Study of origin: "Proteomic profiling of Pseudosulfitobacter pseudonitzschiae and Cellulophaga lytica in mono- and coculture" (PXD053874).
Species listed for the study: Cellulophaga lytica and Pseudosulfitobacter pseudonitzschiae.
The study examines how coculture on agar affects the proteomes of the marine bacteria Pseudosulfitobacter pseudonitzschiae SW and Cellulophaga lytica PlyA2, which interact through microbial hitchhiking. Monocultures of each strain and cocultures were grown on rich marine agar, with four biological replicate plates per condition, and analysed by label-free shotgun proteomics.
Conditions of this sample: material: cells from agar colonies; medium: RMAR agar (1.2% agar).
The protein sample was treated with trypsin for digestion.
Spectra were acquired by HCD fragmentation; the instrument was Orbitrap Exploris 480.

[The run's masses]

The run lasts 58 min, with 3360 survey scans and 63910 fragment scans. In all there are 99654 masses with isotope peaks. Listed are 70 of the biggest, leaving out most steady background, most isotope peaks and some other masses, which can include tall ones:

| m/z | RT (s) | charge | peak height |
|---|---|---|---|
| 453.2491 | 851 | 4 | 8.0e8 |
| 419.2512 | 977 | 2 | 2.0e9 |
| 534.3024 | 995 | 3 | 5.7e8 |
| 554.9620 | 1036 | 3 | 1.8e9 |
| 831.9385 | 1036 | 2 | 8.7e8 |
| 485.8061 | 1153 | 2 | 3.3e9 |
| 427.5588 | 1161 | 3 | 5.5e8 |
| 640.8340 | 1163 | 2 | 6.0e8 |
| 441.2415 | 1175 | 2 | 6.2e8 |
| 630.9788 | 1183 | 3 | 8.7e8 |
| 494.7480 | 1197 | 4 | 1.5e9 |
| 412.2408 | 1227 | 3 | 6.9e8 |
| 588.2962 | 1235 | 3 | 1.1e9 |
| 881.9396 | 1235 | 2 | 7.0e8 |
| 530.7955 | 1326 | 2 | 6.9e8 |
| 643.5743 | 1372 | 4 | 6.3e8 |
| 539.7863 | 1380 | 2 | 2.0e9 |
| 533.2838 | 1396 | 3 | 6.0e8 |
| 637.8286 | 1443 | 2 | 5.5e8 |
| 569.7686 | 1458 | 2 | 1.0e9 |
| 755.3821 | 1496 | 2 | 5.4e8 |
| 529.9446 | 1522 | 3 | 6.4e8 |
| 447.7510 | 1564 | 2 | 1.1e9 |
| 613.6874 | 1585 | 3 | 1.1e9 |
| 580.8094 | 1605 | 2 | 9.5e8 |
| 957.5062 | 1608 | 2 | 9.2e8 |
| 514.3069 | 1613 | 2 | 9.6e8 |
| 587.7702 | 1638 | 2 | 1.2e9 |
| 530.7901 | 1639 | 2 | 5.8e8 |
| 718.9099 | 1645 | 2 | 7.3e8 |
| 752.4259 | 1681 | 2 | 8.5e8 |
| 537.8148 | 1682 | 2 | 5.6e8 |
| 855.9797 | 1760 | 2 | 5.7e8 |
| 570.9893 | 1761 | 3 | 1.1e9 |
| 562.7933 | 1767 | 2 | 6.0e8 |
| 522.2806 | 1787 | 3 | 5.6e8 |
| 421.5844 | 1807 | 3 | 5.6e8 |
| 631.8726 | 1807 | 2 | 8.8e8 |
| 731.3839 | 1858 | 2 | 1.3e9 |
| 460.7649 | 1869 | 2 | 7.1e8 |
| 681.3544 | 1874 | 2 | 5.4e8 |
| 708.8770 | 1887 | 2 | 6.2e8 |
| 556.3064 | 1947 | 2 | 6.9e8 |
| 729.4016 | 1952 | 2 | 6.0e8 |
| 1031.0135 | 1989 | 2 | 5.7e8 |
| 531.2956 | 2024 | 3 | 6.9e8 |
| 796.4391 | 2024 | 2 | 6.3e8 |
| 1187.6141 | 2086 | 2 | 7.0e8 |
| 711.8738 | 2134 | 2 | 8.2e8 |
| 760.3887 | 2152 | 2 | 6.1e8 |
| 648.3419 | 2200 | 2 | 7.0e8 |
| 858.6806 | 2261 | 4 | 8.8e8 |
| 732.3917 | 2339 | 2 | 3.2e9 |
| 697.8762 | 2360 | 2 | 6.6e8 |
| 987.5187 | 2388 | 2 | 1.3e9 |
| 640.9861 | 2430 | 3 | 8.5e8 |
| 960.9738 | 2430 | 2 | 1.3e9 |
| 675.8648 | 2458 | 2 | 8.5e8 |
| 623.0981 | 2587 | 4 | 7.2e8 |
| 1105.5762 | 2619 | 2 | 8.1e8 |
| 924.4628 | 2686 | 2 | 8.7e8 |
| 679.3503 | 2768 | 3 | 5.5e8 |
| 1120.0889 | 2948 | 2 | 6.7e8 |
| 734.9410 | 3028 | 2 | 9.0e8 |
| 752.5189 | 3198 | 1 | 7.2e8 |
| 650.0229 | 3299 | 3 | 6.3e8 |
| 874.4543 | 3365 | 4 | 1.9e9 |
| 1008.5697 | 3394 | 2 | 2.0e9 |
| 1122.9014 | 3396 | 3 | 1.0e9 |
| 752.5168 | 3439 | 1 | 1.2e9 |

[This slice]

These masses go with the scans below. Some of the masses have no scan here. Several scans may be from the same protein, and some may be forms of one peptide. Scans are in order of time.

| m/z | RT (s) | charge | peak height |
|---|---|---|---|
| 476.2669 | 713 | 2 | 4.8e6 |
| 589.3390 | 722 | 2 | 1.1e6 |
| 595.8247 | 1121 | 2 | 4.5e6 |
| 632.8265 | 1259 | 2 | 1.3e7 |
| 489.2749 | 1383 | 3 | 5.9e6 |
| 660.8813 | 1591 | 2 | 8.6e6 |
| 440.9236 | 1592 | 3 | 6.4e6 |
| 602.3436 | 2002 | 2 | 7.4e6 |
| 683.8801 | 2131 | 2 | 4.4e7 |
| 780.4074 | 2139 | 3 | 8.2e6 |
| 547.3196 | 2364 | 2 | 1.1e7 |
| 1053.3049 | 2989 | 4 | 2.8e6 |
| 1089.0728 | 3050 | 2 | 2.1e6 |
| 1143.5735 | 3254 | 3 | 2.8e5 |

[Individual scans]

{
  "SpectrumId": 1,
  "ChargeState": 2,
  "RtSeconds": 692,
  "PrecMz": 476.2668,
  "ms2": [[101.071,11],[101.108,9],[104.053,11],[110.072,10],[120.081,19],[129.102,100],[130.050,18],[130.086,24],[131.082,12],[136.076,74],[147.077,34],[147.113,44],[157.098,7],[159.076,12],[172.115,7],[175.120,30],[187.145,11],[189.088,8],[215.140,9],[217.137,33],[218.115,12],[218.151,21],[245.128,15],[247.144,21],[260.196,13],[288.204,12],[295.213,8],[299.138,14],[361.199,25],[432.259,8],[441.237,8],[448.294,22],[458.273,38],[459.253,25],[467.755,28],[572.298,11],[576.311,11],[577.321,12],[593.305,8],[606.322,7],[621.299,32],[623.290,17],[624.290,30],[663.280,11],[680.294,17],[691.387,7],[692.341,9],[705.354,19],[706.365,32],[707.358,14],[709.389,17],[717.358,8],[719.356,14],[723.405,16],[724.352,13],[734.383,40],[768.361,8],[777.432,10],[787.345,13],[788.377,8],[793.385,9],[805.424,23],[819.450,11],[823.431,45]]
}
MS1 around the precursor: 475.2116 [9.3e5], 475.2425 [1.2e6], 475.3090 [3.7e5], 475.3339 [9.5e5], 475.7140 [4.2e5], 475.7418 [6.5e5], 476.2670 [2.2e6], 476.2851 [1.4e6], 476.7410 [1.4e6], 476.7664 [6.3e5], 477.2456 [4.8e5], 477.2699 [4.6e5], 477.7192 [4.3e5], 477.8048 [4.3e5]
Peptide call: KNSNTFLK
Probability correct: 0.80
Peak labels:
y1	147.113
y2	260.196
y6	709.389
y7	823.431
b6	692.341
b7	805.424
y1-H2O	129.102
y1-NH3	130.086
y6-H2O	691.387
a1	101.108
precursor-NH3++	467.755
immonium F	120.081

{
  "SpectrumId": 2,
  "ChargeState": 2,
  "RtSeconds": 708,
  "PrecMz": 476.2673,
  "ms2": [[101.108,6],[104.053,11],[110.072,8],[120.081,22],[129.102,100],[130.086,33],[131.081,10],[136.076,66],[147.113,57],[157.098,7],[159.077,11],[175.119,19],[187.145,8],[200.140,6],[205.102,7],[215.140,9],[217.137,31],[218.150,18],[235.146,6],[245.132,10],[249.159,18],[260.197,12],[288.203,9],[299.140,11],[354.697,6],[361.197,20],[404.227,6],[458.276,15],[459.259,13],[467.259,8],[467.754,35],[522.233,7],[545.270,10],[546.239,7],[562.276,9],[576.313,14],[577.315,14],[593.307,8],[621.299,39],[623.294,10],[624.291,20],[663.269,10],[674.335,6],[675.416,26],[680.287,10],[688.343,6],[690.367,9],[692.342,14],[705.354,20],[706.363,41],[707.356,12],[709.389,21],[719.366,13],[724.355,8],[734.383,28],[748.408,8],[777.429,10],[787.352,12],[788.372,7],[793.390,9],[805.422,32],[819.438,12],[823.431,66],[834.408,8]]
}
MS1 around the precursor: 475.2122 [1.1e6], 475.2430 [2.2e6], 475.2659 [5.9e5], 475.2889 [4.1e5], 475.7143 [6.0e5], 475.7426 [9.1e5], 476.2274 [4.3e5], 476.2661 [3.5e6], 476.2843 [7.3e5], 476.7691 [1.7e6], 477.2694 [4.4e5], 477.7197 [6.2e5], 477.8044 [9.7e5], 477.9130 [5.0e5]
Peptide call: KNSNTFLK
Probability correct: 0.90
Peak labels:
y1	147.113
y2	260.197
y6	709.389
y7	823.431
b5	545.270
b6	692.342
b7	805.422
y1-H2O	129.102
y1-NH3	130.086
a1	101.108
a7	777.429
precursor-H2O++	467.259
precursor-NH3++	467.754
immonium F	120.081

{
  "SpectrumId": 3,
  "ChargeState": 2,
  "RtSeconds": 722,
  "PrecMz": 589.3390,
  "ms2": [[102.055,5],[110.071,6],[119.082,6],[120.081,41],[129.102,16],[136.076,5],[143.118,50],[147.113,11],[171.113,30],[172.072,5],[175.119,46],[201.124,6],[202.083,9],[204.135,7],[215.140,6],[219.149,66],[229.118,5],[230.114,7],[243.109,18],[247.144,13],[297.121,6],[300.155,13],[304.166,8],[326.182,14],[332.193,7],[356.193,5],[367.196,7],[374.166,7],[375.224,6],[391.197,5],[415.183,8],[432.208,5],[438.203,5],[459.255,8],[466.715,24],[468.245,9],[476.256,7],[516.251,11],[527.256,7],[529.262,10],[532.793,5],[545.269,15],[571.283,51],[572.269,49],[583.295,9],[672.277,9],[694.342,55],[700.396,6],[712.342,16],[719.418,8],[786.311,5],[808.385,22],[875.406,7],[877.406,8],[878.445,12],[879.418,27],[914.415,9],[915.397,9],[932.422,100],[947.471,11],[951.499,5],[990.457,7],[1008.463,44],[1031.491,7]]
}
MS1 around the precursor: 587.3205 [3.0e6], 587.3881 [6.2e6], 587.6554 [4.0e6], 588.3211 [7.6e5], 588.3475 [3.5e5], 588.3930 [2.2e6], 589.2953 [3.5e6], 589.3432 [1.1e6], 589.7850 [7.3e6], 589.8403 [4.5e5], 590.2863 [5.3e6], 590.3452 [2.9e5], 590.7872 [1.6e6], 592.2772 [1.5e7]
Peptide call: ILNHIQPNTK
Probability correct: 0.60
Peak labels:
y1	147.113
y4	459.255
y6	700.396
y8	951.499
y8++	476.256
y9++	532.793
b6	719.418
y1-H2O	129.102
immonium H	110.071
Likely interfering peptide: AVEANPETYGK [z=2] - b2 171.113, y2 204.135, b3 300.155, y3 367.196, y4 468.245, y6 694.342, y7 808.385, y8 879.418, y9 1008.463

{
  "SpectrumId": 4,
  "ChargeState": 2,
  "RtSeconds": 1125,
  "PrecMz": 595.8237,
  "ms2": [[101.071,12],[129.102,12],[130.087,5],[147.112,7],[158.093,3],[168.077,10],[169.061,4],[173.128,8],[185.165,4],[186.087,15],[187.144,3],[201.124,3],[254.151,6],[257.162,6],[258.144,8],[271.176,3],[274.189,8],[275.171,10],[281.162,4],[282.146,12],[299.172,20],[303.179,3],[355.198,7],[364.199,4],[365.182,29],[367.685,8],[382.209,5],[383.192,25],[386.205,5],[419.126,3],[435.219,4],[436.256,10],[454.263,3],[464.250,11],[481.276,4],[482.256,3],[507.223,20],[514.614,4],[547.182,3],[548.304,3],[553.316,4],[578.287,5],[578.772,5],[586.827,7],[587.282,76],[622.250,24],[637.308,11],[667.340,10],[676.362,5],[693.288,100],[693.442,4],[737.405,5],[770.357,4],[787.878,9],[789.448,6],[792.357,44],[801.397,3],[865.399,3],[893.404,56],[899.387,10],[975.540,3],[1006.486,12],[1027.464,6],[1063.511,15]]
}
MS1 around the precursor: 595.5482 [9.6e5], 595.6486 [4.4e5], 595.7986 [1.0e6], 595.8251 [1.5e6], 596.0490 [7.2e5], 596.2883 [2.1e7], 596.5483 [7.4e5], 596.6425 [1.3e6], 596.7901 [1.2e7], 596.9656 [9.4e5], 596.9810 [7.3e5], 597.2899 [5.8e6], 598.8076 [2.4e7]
Peptide call: QSSVLQISNSK
Probability correct: 0.90
Peak labels:
y1	147.112
y4	435.219
y5	548.304
y6	676.362
y7	789.448
y9	975.540
y1-H2O	129.102
y1-NH3	130.087
a1	101.071

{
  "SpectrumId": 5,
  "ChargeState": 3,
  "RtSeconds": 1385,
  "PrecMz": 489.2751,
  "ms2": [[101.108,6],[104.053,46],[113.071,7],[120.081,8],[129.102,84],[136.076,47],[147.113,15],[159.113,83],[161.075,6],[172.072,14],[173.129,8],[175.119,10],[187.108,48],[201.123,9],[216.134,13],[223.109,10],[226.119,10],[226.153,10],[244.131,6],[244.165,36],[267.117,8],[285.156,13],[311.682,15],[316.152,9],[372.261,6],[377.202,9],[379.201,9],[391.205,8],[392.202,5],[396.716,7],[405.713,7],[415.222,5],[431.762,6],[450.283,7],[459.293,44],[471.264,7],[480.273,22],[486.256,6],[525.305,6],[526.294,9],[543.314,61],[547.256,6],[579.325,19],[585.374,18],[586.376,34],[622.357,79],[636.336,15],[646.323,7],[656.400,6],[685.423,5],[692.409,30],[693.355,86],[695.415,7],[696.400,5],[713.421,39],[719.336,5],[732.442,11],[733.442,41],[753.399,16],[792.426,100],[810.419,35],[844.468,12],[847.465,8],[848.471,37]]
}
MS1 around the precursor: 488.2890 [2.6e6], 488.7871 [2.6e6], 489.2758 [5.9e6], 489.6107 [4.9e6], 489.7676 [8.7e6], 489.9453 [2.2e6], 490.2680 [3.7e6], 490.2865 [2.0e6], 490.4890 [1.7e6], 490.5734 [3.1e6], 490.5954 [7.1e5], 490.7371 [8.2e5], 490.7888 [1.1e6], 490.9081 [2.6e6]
Peptide call: KVSLDLGMYSKPK
Probability correct: 0.99
Peak labels:
y1	147.113
y2	244.165
y3	372.261
y4	459.293
y5	622.357
y5++	311.682
y6	753.399
y6++	377.202
y7	810.419
y7++	405.713
b5	543.314
b6	656.400
b7	713.421
b8	844.468
y1-H2O	129.102
y2-H2O	226.153
b5-H2O	525.305
b7-H2O	695.415
b7-NH3	696.400
a1	101.108
a7	685.423
internal SLD	316.152
internal YSK	379.201
internal VSLD	415.222
immonium M	104.053
immonium Y	136.076

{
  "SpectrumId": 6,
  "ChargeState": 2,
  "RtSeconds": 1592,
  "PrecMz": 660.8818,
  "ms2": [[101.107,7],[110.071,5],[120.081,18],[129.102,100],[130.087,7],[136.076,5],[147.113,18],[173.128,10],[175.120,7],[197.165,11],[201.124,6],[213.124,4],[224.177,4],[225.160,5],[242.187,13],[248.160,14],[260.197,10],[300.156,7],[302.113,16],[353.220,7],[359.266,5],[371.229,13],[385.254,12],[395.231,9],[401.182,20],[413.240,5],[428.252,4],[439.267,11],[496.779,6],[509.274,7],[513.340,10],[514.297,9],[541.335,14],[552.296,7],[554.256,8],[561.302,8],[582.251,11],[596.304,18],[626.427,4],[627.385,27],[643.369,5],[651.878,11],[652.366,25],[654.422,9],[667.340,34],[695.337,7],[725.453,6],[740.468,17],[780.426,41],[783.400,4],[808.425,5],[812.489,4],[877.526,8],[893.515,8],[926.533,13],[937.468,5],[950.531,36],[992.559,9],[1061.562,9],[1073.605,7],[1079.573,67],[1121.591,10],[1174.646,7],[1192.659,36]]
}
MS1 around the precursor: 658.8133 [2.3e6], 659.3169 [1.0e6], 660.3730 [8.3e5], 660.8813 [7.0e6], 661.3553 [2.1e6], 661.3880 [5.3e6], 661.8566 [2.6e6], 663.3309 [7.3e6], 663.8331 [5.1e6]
Peptide call: KLEGIIASNFTK
Probability correct: 0.99
Peak labels:
y1	147.113
y2	248.160
y3	395.231
y4	509.274
y5	596.304
y6	667.340
y7	780.426
y8	893.515
y9	950.531
y10	1079.573
y11	1192.659
b2	242.187
b3	371.229
b4	428.252
b5	541.335
b6	654.422
b7	725.453
b8	812.489
b9	926.533
b10	1073.605
b11	1174.646
y1-H2O	129.102
y1-NH3	130.087
y10-H2O	1061.562
b2-H2O	224.177
b2-NH3	225.160
b3-H2O	353.220
a1	101.107
a5	513.340
a6	626.427
precursor-H2O++	651.878
precursor-NH3++	652.366
internal LEG	300.156
internal LEGI	413.240
immonium F	120.081

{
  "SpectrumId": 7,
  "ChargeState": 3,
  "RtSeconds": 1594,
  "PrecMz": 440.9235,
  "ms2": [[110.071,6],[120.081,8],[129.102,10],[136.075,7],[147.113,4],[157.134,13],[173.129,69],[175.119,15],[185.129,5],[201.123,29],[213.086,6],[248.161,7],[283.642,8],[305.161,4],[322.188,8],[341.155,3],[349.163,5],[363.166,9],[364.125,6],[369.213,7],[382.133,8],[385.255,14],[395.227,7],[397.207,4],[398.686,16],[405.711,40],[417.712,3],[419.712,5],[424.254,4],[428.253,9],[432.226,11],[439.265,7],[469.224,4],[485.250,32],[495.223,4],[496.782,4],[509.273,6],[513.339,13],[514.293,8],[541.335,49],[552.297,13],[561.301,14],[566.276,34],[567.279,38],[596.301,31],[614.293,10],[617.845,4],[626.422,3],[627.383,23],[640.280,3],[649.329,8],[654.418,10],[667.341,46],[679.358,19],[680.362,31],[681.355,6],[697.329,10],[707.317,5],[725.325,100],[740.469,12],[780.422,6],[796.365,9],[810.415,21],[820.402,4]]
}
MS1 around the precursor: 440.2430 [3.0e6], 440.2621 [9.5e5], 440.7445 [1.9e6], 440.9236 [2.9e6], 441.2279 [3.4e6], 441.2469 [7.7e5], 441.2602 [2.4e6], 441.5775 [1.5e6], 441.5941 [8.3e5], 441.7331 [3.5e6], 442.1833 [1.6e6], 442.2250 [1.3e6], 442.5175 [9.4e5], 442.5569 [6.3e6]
Same neutral mass as scan 6, at another charge and at about the same time. The peaks in common include scan 6's b6, y1, y2, y3, y4, y5, y6 and y7.
Peptide call: KLEGIIASNFTK
Probability correct: 0.99
Peak labels:
y1	147.113
y2	248.161
y3	395.227
y4	509.273
y5	596.301
y6	667.341
y7	780.422
b4	428.253
b5	541.335
b6	654.418
y1-H2O	129.102
y6-H2O	649.329
a5	513.339
a6	626.422
internal NFT	363.166
immonium F	120.081

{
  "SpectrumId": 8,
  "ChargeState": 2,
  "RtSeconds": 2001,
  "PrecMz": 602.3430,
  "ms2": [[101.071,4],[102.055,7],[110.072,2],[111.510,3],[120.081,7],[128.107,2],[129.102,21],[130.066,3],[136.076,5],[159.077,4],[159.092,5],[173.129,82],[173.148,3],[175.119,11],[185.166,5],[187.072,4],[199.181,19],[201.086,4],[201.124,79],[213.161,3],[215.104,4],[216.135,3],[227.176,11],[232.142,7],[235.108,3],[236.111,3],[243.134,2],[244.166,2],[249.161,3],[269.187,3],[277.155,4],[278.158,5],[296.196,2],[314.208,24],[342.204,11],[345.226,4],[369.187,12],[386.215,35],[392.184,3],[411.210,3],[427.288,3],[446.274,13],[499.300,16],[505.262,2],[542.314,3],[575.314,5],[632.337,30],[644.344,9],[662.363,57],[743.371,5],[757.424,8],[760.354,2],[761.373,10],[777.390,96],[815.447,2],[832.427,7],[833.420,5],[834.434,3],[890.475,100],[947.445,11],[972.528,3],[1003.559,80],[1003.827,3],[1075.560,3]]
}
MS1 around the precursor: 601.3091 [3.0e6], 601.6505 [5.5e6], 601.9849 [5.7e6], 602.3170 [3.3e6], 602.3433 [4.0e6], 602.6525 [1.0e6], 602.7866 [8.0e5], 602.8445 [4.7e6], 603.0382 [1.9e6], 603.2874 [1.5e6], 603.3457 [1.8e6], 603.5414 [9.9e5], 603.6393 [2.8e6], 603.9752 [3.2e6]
Peptide call: TVILDYLPNR
Probability correct: 0.99
Peak labels:
y1	175.119
y3	386.215
y4	499.300
y5	662.363
y6	777.390
y7	890.475
y8	1003.559
b2	201.124
b3	314.208
b4	427.288
b5	542.314
y3-NH3	369.187
b3-H2O	296.196
a2	173.129
internal VI-CO	185.166
internal IL-CO	199.181
internal VI	213.161
internal IL	227.176
internal YL-CO	249.161
internal YL	277.155
internal ILD	342.204
internal LDY	392.184
immonium Y	136.076

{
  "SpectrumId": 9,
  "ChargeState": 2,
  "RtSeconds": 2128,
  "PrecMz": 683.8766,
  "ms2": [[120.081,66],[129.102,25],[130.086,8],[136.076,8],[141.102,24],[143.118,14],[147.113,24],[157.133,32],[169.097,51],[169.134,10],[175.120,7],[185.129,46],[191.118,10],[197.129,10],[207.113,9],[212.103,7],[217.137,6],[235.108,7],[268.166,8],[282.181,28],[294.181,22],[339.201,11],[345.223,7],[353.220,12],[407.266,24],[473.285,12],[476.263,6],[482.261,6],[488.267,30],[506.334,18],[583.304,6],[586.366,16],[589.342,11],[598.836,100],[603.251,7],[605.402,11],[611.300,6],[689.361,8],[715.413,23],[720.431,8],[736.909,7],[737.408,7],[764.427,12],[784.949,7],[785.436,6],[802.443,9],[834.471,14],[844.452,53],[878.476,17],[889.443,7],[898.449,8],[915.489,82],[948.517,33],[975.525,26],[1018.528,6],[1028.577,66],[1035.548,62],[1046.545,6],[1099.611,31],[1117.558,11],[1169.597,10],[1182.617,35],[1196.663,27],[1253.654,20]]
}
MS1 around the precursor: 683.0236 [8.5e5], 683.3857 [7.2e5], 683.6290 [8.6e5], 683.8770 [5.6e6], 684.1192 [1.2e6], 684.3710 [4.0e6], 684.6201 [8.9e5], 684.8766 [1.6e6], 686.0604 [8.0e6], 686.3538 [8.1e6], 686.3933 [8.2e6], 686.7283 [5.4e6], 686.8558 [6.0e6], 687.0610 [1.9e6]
Peptide call: IAFSNNDVVLFK
Probability correct: 0.99
Peak labels:
y1	147.113
y2	294.181
y3	407.266
y4	506.334
y5	605.402
y6	720.431
y7	834.471
y8	948.517
y9	1035.548
y10	1182.617
y11	1253.654
b2	185.129
y1-H2O	129.102
y1-NH3	130.086
y9-NH3	1018.528
y10-NH3++	583.304
a2	157.133
immonium F	120.081
Likely interfering peptide: KIGFDQIAEDKVGVLAAPNYNNLLK [z=4] - b6 689.361, y6 764.427, b7 802.443, y7 878.476, y8 975.525, b10 1117.558

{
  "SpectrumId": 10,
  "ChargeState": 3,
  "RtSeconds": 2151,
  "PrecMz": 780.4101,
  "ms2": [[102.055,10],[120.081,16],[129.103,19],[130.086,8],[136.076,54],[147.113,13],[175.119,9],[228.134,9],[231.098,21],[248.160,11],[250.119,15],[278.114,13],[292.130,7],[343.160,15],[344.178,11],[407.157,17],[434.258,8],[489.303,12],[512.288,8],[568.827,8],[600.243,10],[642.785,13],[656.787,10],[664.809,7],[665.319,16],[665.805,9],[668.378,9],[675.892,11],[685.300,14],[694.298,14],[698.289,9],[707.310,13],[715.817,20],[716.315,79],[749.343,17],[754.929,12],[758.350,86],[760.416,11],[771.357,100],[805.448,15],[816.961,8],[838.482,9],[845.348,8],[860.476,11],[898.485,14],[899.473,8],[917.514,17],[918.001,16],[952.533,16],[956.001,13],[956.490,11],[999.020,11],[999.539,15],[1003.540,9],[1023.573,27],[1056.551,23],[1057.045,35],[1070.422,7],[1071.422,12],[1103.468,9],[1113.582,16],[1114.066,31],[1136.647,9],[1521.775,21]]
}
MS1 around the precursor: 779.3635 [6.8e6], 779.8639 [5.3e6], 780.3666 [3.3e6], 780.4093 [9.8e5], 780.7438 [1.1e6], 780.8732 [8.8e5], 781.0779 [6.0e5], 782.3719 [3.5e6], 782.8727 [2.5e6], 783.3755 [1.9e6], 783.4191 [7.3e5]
Peptide call: INDYNSLTSSIKNNDILSSLK
Probability correct: 0.99
Peak labels:
y1	147.113
y4	434.258
y9	1003.540
y14++	760.416
y15++	816.961
y16++	860.476
y17++	917.514
y18++	999.020
y19++	1056.551
y20++	1113.582
b2	228.134
b3	343.160
b6	707.310
y1-H2O	129.103
y1-NH3	130.086
immonium Y	136.076
y19++ isotope	1057.045

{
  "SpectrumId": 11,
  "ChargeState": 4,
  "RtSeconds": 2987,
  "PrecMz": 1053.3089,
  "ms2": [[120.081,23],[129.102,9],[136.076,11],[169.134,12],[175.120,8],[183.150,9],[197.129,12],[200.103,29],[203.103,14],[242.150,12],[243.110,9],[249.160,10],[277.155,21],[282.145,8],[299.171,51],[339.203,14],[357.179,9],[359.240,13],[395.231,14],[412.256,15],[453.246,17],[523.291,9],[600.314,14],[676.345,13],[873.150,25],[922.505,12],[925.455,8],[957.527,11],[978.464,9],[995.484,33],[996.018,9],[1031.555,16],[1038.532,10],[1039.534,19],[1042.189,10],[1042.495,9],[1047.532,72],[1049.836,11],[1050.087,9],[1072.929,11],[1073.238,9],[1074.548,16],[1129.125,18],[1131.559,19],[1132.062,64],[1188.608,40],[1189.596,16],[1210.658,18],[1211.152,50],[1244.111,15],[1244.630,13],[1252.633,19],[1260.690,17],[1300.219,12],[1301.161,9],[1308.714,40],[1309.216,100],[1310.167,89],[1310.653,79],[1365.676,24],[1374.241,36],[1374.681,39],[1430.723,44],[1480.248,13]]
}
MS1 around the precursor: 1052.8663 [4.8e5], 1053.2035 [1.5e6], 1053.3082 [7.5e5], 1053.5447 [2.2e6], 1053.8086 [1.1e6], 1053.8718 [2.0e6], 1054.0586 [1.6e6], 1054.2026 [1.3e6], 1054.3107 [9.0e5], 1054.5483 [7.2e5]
Peptide call: IYLFDSNAAPIQNFPVYGSSLIDLADIDNDKKLELVAK
Probability correct: 0.60
Peak labels:
y21++	1129.125
y22++	1210.658
y24++	1308.714
b2	277.155
b9	995.484
y1-H2O	129.102
b9-NH3	978.464
b11-NH3	1188.608
a2	249.160
immonium F	120.081
immonium Y	136.076
y22++ isotope	1211.152
y24++ isotope	1309.216

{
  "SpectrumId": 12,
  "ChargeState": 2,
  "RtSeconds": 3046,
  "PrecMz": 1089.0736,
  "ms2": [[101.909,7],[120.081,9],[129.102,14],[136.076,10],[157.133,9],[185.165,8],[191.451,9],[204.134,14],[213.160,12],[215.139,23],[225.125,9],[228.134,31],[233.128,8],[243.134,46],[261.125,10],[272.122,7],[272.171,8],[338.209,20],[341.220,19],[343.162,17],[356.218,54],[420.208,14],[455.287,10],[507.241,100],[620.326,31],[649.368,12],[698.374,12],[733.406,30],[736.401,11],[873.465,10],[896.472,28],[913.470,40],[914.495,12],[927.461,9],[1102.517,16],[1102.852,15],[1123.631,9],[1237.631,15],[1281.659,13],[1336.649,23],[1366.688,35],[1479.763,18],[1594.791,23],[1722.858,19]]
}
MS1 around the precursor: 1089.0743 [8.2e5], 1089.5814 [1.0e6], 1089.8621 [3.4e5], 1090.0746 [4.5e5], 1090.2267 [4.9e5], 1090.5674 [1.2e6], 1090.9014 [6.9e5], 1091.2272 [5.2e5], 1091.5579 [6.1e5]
Peptide call: EIIVQDIENNLYLISTDGK
Probability correct: 0.99
Peak labels:
y2	204.134
y4	420.208
y5	507.241
y6	620.326
y7	733.406
y8	896.472
y11	1237.631
y12	1366.688
y13	1479.763
y14	1594.791
y15	1722.858
b2	243.134
b3	356.218
b4	455.287
b6	698.374
b11	1281.659
y1-H2O	129.102
b2-H2O	225.125
b3-H2O	338.209
a2	215.139
internal IV-CO	185.165
internal IV	213.160
internal VQ	228.134
internal IVQ	341.220
internal VQD	343.162
immonium Y	136.076

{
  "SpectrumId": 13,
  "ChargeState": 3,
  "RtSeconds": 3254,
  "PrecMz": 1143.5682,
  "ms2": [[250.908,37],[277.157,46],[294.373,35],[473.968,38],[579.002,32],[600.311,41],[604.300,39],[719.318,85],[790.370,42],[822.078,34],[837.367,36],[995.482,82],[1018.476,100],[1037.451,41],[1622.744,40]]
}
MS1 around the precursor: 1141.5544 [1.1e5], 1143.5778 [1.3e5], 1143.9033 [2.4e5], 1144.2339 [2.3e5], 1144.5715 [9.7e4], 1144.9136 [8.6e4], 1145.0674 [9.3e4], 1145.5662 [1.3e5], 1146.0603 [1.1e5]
Peptide call: IYLFDSNAAPIQNFPVYGSSLIDLADIDNDK
Probability correct: 0.60
Peak labels:
y5	604.300
y6	719.318
y7	790.370
y9	1018.476
b2	277.157
b9	995.482

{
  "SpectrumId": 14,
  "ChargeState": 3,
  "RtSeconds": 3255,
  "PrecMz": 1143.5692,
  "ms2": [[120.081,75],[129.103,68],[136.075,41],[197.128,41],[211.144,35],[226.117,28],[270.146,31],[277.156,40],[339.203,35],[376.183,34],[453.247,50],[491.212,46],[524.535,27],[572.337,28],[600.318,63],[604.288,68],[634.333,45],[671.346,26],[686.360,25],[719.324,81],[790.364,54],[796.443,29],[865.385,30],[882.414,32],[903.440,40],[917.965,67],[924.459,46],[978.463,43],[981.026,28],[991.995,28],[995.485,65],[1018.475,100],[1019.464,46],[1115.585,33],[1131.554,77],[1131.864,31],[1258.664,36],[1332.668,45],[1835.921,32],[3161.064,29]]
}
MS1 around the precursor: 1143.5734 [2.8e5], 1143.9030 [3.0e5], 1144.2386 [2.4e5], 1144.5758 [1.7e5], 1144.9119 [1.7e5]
Peptide call: IYLFDSNAAPIQNFPVYGSSLIDLADIDNDK
Probability correct: 0.90
Peak labels:
y3	376.183
y4	491.212
y5	604.288
y6	719.324
y7	790.364
y8	903.440
y9	1018.475
y10	1131.554
y17++	917.965
b2	277.156
b8	924.459
b9	995.485
y1-H2O	129.103
b5-H2O	634.333
b9-NH3	978.463
internal PV	197.128
internal PI	211.144
internal PIQ	339.203
internal PIQN	453.247
internal PIQNF	600.318
immonium F	120.081
immonium Y	136.075

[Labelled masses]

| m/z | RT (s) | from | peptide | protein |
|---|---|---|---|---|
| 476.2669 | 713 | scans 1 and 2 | KNSNTFLK | Ribonuclease HII (F0RBA5) |
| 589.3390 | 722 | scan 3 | ILNHIQPNTK (uncertain) | Ribonuclease HII (F0RBA5), if the peptide is right |
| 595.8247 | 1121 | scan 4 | QSSVLQISNSK | Ribonuclease HII (F0RBA5) |
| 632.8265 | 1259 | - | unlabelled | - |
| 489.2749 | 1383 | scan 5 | KVSLDLGMYSKPK | Ribonuclease HII (F0RBA5) |
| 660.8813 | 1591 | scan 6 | KLEGIIASNFTK | Ribonuclease HII (F0RBA5) |
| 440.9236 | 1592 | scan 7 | KLEGIIASNFTK | Ribonuclease HII (F0RBA5) |
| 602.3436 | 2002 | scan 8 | TVILDYLPNR | Ribonuclease HII (F0RBA5) |
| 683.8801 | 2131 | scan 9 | IAFSNNDVVLFK | Ribonuclease HII (F0RBA5) |
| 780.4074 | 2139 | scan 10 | INDYNSLTSSIKNNDILSSLK | Ribonuclease HII (F0RBA5) |
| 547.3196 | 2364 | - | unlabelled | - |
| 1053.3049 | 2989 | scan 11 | IYLFDSNAAPIQNFPVYGSSLIDLADIDNDKKLELVAK (uncertain) | Ribonuclease HII (F0RBA5), if the peptide is right |
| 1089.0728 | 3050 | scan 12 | EIIVQDIENNLYLISTDGK | Ribonuclease HII (F0RBA5) |
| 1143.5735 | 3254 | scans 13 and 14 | IYLFDSNAAPIQNFPVYGSSLIDLADIDNDK | Ribonuclease HII (F0RBA5) |

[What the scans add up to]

- Scans 2, 4, 5, 6, 7, 8, 9, 10, 12 and 14: 9 peptides of Ribonuclease HII (Celly_0673, F0RBA5). These scans cover residues 25-34, 41-61, 188-195, 406-428, 496-514, 659-670, 725-737 and 757-787 of its 806 residues. Scans 1, 3, 11 and 13 may belong here too.